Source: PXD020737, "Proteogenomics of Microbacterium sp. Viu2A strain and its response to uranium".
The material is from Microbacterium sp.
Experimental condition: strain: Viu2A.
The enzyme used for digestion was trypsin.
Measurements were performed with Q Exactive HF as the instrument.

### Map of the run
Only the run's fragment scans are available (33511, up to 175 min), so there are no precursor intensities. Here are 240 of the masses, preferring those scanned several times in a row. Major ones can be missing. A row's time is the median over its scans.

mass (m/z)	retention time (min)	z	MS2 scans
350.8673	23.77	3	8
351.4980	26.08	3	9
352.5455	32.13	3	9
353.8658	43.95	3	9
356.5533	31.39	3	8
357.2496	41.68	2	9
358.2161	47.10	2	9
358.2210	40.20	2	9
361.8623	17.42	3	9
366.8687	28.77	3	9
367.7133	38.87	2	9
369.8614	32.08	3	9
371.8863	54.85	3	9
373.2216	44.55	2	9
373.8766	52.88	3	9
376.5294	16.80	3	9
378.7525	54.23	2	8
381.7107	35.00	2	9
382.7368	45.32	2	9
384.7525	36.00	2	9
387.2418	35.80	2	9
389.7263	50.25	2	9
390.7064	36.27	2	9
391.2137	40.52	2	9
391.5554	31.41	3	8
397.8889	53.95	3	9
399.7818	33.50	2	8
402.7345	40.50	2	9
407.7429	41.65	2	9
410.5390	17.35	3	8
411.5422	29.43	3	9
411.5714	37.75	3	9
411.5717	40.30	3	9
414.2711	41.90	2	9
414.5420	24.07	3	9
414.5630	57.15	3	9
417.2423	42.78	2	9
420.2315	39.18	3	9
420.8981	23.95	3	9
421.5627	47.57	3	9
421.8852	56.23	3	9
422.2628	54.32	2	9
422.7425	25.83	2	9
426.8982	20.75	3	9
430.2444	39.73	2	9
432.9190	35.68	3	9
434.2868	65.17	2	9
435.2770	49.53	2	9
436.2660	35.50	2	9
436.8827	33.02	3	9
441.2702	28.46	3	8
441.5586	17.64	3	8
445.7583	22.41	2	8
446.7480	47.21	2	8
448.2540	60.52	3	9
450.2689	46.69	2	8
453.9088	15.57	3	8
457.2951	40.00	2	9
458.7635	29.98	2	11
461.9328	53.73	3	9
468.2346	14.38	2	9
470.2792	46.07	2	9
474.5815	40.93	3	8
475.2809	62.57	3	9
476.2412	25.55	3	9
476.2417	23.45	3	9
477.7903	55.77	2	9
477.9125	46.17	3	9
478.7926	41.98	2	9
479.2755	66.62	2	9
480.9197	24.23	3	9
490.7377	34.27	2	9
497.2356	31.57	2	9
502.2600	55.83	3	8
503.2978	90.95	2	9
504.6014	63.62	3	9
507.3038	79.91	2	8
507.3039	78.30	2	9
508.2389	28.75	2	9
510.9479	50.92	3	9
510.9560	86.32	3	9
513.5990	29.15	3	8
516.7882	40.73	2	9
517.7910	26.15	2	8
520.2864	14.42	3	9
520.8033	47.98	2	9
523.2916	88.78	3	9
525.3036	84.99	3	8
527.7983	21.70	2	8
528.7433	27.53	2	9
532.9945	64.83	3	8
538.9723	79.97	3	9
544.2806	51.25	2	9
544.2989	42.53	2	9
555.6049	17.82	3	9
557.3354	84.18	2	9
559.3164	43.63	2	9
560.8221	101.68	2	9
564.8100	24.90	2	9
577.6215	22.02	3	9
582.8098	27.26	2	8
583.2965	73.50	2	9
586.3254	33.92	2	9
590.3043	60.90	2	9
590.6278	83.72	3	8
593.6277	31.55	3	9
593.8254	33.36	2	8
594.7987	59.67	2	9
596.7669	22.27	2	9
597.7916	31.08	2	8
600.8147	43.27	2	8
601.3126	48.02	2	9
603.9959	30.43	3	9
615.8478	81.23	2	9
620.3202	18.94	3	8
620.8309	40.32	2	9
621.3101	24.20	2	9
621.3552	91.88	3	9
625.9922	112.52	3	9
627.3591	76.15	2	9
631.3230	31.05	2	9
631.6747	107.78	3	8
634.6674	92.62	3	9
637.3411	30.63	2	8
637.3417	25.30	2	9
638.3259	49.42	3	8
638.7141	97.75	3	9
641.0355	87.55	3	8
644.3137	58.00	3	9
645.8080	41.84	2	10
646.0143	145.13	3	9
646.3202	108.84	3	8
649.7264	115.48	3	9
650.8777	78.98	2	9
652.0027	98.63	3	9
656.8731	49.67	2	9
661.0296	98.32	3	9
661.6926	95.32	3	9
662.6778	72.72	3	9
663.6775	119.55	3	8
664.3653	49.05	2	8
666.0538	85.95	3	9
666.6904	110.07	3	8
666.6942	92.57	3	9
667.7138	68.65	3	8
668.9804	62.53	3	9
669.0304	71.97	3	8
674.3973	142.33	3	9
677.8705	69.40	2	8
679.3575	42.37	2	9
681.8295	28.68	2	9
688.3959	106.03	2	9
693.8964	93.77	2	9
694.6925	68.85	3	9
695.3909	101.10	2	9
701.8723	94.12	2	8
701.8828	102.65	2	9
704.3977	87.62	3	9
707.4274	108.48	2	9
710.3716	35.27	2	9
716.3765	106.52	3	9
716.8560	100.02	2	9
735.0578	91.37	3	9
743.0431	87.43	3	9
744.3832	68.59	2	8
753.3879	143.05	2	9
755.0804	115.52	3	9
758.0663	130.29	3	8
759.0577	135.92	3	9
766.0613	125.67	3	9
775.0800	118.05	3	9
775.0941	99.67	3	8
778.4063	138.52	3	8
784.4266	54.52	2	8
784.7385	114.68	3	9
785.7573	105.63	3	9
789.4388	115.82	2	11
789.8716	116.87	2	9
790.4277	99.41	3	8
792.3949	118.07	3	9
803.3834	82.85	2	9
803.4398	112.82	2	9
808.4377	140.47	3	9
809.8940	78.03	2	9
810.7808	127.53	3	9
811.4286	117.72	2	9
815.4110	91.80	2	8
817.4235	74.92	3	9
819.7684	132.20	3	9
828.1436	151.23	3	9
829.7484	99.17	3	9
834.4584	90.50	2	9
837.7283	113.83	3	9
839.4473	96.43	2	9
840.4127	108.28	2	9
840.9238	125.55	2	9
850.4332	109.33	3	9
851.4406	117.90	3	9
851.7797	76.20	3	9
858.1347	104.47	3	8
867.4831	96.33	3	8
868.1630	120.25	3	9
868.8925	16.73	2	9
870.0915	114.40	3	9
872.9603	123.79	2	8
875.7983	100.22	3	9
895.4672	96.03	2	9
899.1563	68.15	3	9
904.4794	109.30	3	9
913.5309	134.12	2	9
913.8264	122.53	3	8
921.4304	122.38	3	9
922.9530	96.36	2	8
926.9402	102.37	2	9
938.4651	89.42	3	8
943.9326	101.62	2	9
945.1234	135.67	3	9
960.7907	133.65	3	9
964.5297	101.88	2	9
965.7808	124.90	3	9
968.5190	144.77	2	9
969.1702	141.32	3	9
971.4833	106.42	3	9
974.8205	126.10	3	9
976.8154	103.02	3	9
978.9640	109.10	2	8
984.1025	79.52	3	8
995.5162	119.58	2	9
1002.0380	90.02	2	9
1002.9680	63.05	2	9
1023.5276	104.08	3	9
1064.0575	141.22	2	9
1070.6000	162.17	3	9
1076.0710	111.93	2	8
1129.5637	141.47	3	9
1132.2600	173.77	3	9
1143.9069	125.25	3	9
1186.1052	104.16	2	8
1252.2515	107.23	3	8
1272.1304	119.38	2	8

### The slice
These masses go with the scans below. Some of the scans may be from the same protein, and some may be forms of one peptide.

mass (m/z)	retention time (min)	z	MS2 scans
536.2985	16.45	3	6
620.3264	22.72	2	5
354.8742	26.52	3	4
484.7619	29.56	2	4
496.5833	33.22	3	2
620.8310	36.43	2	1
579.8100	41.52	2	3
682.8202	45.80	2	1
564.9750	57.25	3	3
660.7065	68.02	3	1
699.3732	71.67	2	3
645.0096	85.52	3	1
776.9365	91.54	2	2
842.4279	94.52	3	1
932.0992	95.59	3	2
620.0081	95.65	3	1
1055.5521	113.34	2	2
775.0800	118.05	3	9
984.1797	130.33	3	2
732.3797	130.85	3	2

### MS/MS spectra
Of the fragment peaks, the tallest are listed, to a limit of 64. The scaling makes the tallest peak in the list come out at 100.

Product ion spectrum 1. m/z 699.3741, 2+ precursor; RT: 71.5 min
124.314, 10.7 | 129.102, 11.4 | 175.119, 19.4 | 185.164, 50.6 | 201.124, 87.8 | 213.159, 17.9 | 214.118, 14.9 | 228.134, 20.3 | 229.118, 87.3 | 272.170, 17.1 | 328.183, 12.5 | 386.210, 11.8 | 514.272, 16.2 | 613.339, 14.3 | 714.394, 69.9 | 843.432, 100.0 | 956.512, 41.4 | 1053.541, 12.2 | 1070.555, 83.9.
Best candidate: DLVNLETVQNPR, 99%
Protein: FAD-dependent oxidoreductase (PWF71_11420, A0AAJ5VEQ5, Microbacterium maritypicum)
Annotated peaks: y7 (843.43), a2 (201.12), b2 (229.12), y9 (1070.56), y6 (714.39), internal-LV-CO (185.16), y8 (956.51), internal-NL (228.13), y1 (175.12), internal-LV (213.16), y2 (272.17), y4 (514.27), internal-VN (214.12), y5 (613.34), b3 (328.18), y9-NH3 (1053.54), y3 (386.21)

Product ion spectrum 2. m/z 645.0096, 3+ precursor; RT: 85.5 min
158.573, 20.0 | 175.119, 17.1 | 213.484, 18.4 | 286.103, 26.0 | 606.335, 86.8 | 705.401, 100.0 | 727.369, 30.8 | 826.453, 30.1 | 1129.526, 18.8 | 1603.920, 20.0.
Best candidate: RADEVVGVSESVVGFVQR, 90%
Protein: Glycosyltransferase family 4 protein (PWF71_10715, A0AAJ5SJX9, Microbacterium maritypicum)
Annotated peaks: y6 (705.40), y5 (606.34), b7 (727.37), b8 (826.45), y1 (175.12)

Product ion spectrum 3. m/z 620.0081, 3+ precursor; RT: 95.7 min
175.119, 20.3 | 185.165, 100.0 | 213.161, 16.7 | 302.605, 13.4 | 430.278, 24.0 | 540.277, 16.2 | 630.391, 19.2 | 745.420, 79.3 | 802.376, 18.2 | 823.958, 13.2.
Best candidate: LVPGKGAEDFVDTVAALR, 90%
Protein: Glycosyltransferase family 4 protein (PWF71_10715, A0AAJ5SJX9, Microbacterium maritypicum)
Annotated peaks: a2 (185.17), y7 (745.42), y4 (430.28), y1 (175.12), y6 (630.39), b2 (213.16), internal-PGKGAE (540.28)

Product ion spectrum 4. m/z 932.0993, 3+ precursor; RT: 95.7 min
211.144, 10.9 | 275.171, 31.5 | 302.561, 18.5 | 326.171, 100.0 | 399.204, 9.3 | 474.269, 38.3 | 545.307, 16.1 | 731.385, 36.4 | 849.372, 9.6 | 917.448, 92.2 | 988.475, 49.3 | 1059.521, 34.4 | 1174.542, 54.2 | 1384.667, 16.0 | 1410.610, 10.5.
Best candidate: LTQGEAGTETSYGDPLDAAGEWAAQGAK, 90%
Protein: 1-(5-phosphoribosyl)-5-[(5-phosphoribosylamino)methylideneamino] imidazole-4-carboxamide isomerase (hisA, A0A4Y4B3E9, Microbacterium maritypicum)
Annotated peaks: b3-NH3 (326.17), y9 (917.45), y12 (1174.54), b10 (988.48), y5 (474.27), y7 (731.39), y11 (1059.52), y3 (275.17), y6 (545.31), y14 (1384.67), internal-PL (211.14), b14 (1410.61)

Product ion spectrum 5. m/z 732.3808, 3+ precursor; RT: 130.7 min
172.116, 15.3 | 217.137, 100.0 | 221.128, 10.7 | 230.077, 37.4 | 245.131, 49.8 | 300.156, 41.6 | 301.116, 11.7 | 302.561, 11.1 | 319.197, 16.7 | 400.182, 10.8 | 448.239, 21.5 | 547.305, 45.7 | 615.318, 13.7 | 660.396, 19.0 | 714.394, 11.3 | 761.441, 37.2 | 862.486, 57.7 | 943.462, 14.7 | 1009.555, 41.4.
Best candidate: MLADLAVNDAATFTTLVETAK, 99%
Protein: Large ribosomal subunit protein bL20 (rplT, A0A4Y4B6B8, Microbacterium maritypicum)
Annotated peaks: a2 (217.14), y8 (862.49), b2 (245.13), y5 (547.31), internal-LAD (300.16), y9 (1009.56), internal-ND (230.08), y7 (761.44), y4 (448.24), y6 (660.40), y3 (319.20), b9 (943.46), b6 (615.32), internal-NDA (301.12), b7 (714.39), internal-AVND (400.18)

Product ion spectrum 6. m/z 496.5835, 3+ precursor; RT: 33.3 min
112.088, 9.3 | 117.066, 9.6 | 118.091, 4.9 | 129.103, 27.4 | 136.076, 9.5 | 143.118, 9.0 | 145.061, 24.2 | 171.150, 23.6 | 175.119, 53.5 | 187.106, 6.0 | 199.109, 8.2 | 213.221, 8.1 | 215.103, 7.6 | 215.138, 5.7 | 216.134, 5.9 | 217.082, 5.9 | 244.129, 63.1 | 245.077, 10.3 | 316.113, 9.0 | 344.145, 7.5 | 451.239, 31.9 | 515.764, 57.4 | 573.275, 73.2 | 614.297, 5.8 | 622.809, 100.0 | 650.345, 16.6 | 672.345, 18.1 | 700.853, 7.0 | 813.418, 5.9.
Best candidate: SGVVDEAYGAAHRR, 99%
Protein: CDP-glycerol glycerophosphotransferase family protein (NMQ05_11555, A0ACD4B2J5, Microbacterium maritypicum)
Annotated peaks: y11 2+ (622.81), y10 2+ (573.28), b3 (244.13), y9 2+ (515.76), y1 (175.12), y8 2+ (451.24), b2 (145.06), y12 2+ (672.35), y6-NH3 (650.35), internal-DE (245.08), a2 (117.07), immonium Y (136.08), immonium R-NH3 (112.09), internal-DEA (316.11), internal-VD (215.10), internal-VDE (344.15), y13 2+ (700.85), internal-VD-CO (187.11), y7-NH3 (813.42), a3 (216.13), internal-DE-CO (217.08), y11-NH3 2+ (614.30)

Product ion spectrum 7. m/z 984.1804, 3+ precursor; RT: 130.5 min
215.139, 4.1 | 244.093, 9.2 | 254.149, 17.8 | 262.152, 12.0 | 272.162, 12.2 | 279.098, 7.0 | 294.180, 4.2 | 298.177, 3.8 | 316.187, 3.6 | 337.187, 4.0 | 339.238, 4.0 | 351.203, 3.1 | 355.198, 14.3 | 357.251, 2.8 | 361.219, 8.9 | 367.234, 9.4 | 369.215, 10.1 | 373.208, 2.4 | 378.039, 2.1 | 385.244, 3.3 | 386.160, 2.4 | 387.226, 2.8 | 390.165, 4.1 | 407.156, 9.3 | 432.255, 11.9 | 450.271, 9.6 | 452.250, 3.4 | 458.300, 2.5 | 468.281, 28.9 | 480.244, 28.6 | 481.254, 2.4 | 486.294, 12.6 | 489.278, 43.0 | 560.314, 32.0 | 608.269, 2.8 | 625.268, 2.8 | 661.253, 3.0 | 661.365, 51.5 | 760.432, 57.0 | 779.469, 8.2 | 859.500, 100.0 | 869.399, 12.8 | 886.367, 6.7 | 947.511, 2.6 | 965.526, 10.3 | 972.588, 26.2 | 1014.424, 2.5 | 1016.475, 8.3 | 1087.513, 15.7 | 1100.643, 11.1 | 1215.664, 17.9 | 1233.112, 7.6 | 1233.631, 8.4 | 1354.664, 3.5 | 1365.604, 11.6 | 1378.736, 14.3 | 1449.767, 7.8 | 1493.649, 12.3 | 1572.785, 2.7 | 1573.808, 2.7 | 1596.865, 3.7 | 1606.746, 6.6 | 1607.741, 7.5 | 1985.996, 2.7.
Best candidate: VATITPPVGEPYEFAYDQIVVTAGAVSR, 99%
Protein: FAD-dependent oxidoreductase (PWF71_11420, A0AAJ5VEQ5, Microbacterium maritypicum)
Annotated peaks: y9 (859.50), y8 (760.43), y7 (661.37), y5 (489.28), y6 (560.31), b5-H2O (468.28), internal-PPVGE (480.24), y10 (972.59), y12 (1215.66), b3-H2O (254.15), y13 (1378.74), b5 (486.29), b3 (272.16), y2 (262.15), y4 (432.26), y11 (1100.64), b10 (965.53), b4-H2O (367.23), internal-YDQ (407.16), internal-DQ (244.09), y3 (361.22), b8 (779.47), y14 (1449.77), y23 2+ (1233.11), internal-YD (279.10), internal-PPV (294.18), internal-TI (215.14), internal-EPY (390.17), internal-TIT-H2O (298.18), y15 (1596.87), internal-TIT (316.19), b13 (1354.66), b4 (385.24), internal-PPVG (351.20), internal-ATIT (387.23), a4 (357.25), internal-PYEFA (608.27), y18 (1986.00), b15 (1572.79), b10-H2O (947.51), a5 (458.30)

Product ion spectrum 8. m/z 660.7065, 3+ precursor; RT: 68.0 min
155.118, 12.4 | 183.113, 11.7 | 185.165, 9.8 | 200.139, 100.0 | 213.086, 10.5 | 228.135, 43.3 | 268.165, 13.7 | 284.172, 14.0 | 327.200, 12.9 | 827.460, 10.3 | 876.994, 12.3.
Best candidate: NLVAVLRGENPKEYLHK, 60%
Protein: FAD-dependent oxidoreductase (PWF71_11420, A0AAJ5VEQ5, Microbacterium maritypicum), if the peptide is right
Annotated peaks: a2 (200.14), b2 (228.14), y2 (284.17), b3 (327.20), y15 2+ (876.99), y14 2+ (827.46)

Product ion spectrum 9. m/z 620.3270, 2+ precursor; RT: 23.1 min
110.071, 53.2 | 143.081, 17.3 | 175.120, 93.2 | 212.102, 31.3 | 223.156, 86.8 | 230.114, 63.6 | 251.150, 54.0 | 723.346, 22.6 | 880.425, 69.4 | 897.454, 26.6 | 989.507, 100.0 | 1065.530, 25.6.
Best candidate: AASLPAGPERDR, 90%
Protein: FAD-dependent oxidoreductase (PWF71_11420, A0AAJ5VEQ5, Microbacterium maritypicum)
Annotated peaks: y1 (175.12), y8-NH3 (880.43), b3 (230.11), b3-H2O (212.10), y8 (897.45), b11 (1065.53), b2 (143.08)

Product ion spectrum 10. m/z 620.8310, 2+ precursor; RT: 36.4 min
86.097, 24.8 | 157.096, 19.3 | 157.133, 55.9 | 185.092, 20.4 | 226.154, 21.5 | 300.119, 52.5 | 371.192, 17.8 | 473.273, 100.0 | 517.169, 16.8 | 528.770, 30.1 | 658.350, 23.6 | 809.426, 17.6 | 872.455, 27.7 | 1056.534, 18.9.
Best candidate: ALPSDVNAPKSAA, 90%
Protein: Large ribosomal subunit protein bL20 (rplT, A0A4Y4B6B8, Microbacterium maritypicum)
Annotated peaks: y5 (473.27), a2 (157.13), internal-PSD (300.12), y11 2+ (528.77), y9 (872.46), immonium L/I (86.10), y7 (658.35), internal-PK (226.15), internal-PS (185.09), internal-PS-CO (157.10), y11 (1056.53)

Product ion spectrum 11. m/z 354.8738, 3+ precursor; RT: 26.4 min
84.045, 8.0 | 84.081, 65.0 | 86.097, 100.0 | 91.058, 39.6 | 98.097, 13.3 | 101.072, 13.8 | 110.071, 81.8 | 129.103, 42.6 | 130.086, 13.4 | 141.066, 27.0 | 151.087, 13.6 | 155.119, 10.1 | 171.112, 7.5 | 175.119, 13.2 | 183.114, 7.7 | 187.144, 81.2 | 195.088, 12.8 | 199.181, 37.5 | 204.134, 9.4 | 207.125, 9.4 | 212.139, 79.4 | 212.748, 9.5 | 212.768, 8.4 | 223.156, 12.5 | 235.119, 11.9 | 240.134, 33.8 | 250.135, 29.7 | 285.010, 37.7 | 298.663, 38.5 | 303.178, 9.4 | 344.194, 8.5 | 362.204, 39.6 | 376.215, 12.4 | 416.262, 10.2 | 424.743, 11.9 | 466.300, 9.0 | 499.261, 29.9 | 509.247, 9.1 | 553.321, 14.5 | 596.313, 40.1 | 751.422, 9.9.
Best candidate: TLPPTHIAGR, 99%
Protein: Phospho-sugar mutase (NMQ05_06335, A0ACD4B9X1, Microbacterium maritypicum)
Annotated peaks: immonium L/I (86.10), immonium H (110.07), a2 (187.14), y5 (553.32), y1 (175.12), y7 2+ (376.22), y8 2+ (424.74), y4 (416.26), y7 (751.42), y3 (303.18)

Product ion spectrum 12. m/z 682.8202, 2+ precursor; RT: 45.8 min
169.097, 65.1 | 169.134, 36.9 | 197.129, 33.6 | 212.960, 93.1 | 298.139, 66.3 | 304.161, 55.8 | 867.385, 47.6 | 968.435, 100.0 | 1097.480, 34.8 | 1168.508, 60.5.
Best candidate: VPAETAFETDER, 90%
Protein: Aldose 1-epimerase family protein (PWF71_02555, A0AAJ5VC82, Microbacterium maritypicum)
Annotated peaks: y8 (968.44), internal-PAE (298.14), internal-PA (169.10), y10 (1168.51), y2 (304.16), y7 (867.39), a2 (169.13), y9 (1097.48), b2 (197.13)

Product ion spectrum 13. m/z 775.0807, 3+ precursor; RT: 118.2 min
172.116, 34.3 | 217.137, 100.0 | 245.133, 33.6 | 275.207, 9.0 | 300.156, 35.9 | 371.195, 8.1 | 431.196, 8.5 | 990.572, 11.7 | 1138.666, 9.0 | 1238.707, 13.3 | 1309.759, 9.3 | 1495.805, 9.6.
Best candidate: MLADLAVNDAATFTTLVETAKK, 90%
Protein: Large ribosomal subunit protein bL20 (rplT, A0A4Y4B6B8, Microbacterium maritypicum)
Annotated peaks: a2 (217.14), internal-LAD (300.16), b2 (245.13), y11 (1238.71), y9 (990.57), y14 (1495.81), y12 (1309.76), y2 (275.21), b4 (431.20), internal-ADLA (371.20)

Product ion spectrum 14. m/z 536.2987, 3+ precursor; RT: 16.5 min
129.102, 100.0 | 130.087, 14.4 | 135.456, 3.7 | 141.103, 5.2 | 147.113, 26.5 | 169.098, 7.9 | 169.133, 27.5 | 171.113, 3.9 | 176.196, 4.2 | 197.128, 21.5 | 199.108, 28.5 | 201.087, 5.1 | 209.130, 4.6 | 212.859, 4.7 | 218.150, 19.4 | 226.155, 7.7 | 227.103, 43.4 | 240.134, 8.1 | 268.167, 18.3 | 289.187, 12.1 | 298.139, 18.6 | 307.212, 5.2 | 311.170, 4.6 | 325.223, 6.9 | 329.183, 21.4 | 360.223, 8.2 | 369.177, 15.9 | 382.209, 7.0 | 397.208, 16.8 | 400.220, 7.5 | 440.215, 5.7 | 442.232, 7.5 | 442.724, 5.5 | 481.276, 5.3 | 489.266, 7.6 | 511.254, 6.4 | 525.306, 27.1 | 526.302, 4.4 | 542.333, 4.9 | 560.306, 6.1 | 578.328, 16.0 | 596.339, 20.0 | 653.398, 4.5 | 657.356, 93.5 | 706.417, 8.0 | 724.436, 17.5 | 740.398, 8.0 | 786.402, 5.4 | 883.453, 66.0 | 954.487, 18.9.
Best candidate: KPVAEKAPEPAEAAAK, 99%
Protein: FAD-dependent oxidoreductase (PWF71_11420, A0AAJ5VEQ5, Microbacterium maritypicum)
Annotated peaks: y1-H2O (129.10), y7 (657.36), y9 (883.45), internal-PE (227.10), internal-PE-CO (199.11), internal-PV-CO (169.13), b5 (525.31), y1 (147.11), internal-PV (197.13), y7 2+ (329.18), internal-PVAEKA (596.34), y2 (218.15), y10 (954.49), internal-APE (298.14), internal-PVA (268.17), b7 (724.44), internal-PVAE (397.21), internal-PAEA (369.18), y1-NH3 (130.09), y3 (289.19), y4 (360.22), b7-H2O (706.42), internal-AP (169.10), b2 (226.16), y5 (489.27), internal-AEKA (400.22), y9 2+ (442.23), b3 (325.22), internal-PAEAAA (511.25), y6 (560.31), internal-PAEAA (440.22), y8 (786.40), b3-H2O (307.21), internal-AP-CO (141.10), internal-AE (201.09), b2-NH3 (209.13), b6 (653.40), internal-VA (171.11)

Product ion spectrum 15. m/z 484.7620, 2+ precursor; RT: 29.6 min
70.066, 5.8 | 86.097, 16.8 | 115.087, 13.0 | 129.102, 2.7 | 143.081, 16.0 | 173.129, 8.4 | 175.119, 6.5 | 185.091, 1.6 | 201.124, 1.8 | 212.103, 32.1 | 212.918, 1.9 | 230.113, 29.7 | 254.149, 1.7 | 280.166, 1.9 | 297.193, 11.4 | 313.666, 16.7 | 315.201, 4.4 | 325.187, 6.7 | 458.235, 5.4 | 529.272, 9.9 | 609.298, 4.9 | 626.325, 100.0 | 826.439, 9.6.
Compared with scan 9, the neutral mass is about 271.13 Da lighter. The peaks in common include scan 9's b2, b3 and y1. Shifted by that mass: that scan's y8 to 626.33 (y6 here).
Best candidate: AASLPAGPER, 99%
Protein: FAD-dependent oxidoreductase (PWF71_11420, A0AAJ5VEQ5, Microbacterium maritypicum)
Annotated peaks: y6 (626.33), b3-H2O (212.10), b3 (230.11), immonium L/I (86.10), y6 2+ (313.67), b2 (143.08), a2 (115.09), y5 (529.27), y8 (826.44), internal-SL-CO (173.13), b4-H2O (325.19), y1 (175.12), immonium P (70.07), y4 (458.24), y6-NH3 (609.30), internal-SL (201.12)

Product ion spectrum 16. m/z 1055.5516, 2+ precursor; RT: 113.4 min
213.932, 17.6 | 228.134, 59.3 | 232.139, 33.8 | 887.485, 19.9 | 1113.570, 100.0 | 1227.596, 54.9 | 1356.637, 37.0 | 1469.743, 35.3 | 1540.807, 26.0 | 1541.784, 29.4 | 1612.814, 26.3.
Best candidate: INLGTAALENPEWAADVIGR, 90%
Protein: 1-(5-phosphoribosyl)-5-[(5-phosphoribosylamino)methylideneamino] imidazole-4-carboxamide isomerase (hisA, A0A4Y4B3E9, Microbacterium maritypicum)
Annotated peaks: y10 (1113.57), b2 (228.13), y11 (1227.60), y12 (1356.64), y13 (1469.74), y2 (232.14), y8 (887.49)

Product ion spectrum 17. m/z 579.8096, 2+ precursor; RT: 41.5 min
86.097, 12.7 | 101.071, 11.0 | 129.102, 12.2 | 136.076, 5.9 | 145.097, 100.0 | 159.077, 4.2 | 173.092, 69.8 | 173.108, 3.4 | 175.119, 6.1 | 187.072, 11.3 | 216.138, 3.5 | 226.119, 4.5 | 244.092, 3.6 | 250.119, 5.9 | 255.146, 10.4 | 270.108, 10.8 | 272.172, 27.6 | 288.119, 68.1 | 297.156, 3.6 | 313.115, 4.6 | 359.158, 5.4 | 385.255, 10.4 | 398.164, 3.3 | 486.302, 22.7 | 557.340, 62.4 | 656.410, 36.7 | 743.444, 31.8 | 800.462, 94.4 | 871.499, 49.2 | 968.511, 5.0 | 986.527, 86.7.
Best candidate: TADAGSVATLPR, 99%
Protein: Phospho-sugar mutase (NMQ05_06335, A0ACD4B9X1, Microbacterium maritypicum)
Annotated peaks: a2 (145.10), y8 (800.46), y10 (986.53), b2 (173.09), b3 (288.12), y5 (557.34), y9 (871.50), y6 (656.41), y7 (743.44), y2 (272.17), y4 (486.30), immonium L/I (86.10), internal-AD (187.07), b3-H2O (270.11), y2-NH3 (255.15), y3 (385.26), y1 (175.12), b4 (359.16), y10-H2O (968.51), internal-AD-CO (159.08), internal-DAG (244.09), b5-H2O (398.16)

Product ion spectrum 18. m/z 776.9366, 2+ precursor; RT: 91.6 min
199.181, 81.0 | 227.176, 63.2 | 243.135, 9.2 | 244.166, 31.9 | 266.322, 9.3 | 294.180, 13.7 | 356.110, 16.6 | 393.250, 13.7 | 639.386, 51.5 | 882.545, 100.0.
Best candidate: LLEEDAPPVVFVPK, 90%
Protein: CDP-glycerol glycerophosphotransferase family protein (NMQ05_11555, A0ACD4B2J5, Microbacterium maritypicum)
Annotated peaks: y8 (882.55), a2 (199.18), b2 (227.18), internal-PPVVFV (639.39), y2 (244.17), internal-PPV (294.18), y7 2+ (393.25), internal-LE (243.14)

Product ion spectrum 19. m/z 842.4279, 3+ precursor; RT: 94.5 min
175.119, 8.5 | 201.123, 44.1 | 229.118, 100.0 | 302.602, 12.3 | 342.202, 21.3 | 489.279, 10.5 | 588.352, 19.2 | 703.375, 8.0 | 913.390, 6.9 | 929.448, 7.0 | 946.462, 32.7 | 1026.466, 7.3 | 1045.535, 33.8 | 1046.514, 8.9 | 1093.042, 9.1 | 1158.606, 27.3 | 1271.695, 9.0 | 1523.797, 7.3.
Best candidate: VELAAQNEFDHLIVNEDVATAAR, 99%
Protein: Guanylate kinase (gmk, A0ACD4BBA9, Microbacterium maritypicum)
Annotated peaks: b2 (229.12), a2 (201.12), y10 (1045.54), y9 (946.46), y11 (1158.61), b3 (342.20), y6 (588.35), y5 (489.28), y12 (1271.70), y1 (175.12), y7 (703.38), y14 (1523.80), y9-NH3 (929.45)

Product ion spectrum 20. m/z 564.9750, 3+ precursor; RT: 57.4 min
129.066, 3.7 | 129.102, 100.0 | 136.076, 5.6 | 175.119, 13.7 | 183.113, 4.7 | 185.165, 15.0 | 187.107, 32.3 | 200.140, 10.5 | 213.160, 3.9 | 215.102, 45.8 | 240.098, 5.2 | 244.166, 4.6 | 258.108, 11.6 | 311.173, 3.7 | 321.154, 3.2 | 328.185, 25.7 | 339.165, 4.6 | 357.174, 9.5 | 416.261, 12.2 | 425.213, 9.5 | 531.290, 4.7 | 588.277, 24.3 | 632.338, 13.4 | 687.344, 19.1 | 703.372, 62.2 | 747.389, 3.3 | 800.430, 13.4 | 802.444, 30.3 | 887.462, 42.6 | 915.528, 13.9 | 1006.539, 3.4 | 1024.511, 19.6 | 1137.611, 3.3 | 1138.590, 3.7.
Best candidate: AKEQVIHSLVYSYR, 99%
Protein: Large ribosomal subunit protein bL20 (rplT, A0A4Y4B6B8, Microbacterium maritypicum)
Annotated peaks: y7 (887.46), y4 (588.28), y8 (1024.51), y5 (687.34), y1 (175.12), y6 (800.43), b2 (200.14), y3 (425.21), internal-EQV (357.17), immonium Y (136.08), b2-NH3 (183.11), internal-EQV-H2O (339.17), b3-H2O (311.17), y12 2+ (747.39), y9 (1137.61), y2-NH3 (321.15)
Probably mixed in: DVLVATDVAAR, charge 2, m/z 565.31; its peaks: b2 (215.10), b3 (328.19), y4 (416.26), y5 (531.29), y6 (632.34), y7 (703.37), y8 (802.44), y9 (915.53)

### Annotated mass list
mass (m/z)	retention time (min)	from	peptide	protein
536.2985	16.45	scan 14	KPVAEKAPEPAEAAAK	FAD-dependent oxidoreductase (A0AAJ5VEQ5)
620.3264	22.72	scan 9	AASLPAGPERDR	FAD-dependent oxidoreductase (A0AAJ5VEQ5)
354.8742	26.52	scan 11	TLPPTHIAGR	Phospho-sugar mutase (A0ACD4B9X1)
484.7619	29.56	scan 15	AASLPAGPER	FAD-dependent oxidoreductase (A0AAJ5VEQ5)
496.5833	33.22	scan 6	SGVVDEAYGAAHRR	CDP-glycerol glycerophosphotransferase family protein (A0ACD4B2J5)
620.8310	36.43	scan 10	ALPSDVNAPKSAA	rplT
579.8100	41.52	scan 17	TADAGSVATLPR	Phospho-sugar mutase (A0ACD4B9X1)
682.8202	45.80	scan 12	VPAETAFETDER	Aldose 1-epimerase family protein (A0AAJ5VC82)
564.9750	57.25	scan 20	AKEQVIHSLVYSYR	rplT
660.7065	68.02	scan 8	NLVAVLRGENPKEYLHK (uncertain)	FAD-dependent oxidoreductase (A0AAJ5VEQ5), if the peptide is right
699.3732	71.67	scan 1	DLVNLETVQNPR	FAD-dependent oxidoreductase (A0AAJ5VEQ5)
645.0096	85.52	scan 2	RADEVVGVSESVVGFVQR	Glycosyltransferase family 4 protein (A0AAJ5SJX9)
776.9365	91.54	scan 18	LLEEDAPPVVFVPK	CDP-glycerol glycerophosphotransferase family protein (A0ACD4B2J5)
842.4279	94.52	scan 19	VELAAQNEFDHLIVNEDVATAAR	gmk
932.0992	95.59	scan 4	LTQGEAGTETSYGDPLDAAGEWAAQGAK	hisA
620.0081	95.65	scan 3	LVPGKGAEDFVDTVAALR	Glycosyltransferase family 4 protein (A0AAJ5SJX9)
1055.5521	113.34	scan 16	INLGTAALENPEWAADVIGR	hisA
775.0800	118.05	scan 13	MLADLAVNDAATFTTLVETAKK	rplT
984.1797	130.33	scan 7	VATITPPVGEPYEFAYDQIVVTAGAVSR	FAD-dependent oxidoreductase (A0AAJ5VEQ5)
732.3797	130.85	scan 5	MLADLAVNDAATFTTLVETAK	rplT

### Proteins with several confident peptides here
- Scans 1, 7, 9, 14 and 15: 5 peptides of FAD-dependent oxidoreductase (PWF71_11420, A0AAJ5VEQ5, Microbacterium maritypicum). These scans cover residues 86-113, 147-158, 417-428 and 491-506 of its 506 residues. Scan 8 may belong here too.
- Scans 2 and 3: 2 peptides of Glycosyltransferase family 4 protein (PWF71_10715, A0AAJ5SJX9, Microbacterium maritypicum). These scans cover residues 150-167 and 202-219 of its 363 residues.
- Scans 4 and 16: 2 peptides of 1-(5-phosphoribosyl)-5-[(5-phosphoribosylamino)methylideneamino] imidazole-4-carboxamide isomerase (hisA, A0A4Y4B3E9, Microbacterium maritypicum). These scans cover residues 26-53 and 108-127 of its 248 residues.
- Scans 5, 10, 13 and 20: 4 peptides of Large ribosomal subunit protein bL20 (rplT, A0A4Y4B6B8, Microbacterium maritypicum). These scans cover residues 35-48 and 94-128 of its 128 residues.
- Scans 6 and 18: 2 peptides of CDP-glycerol glycerophosphotransferase family protein (NMQ05_11555, A0ACD4B2J5, Microbacterium maritypicum). These scans cover residues 87-100 and 254-267 of its 427 residues.
- Scans 11 and 17: 2 peptides of Phospho-sugar mutase (NMQ05_06335, A0ACD4B9X1, Microbacterium maritypicum). These scans cover residues 191-202 and 472-481 of its 556 residues.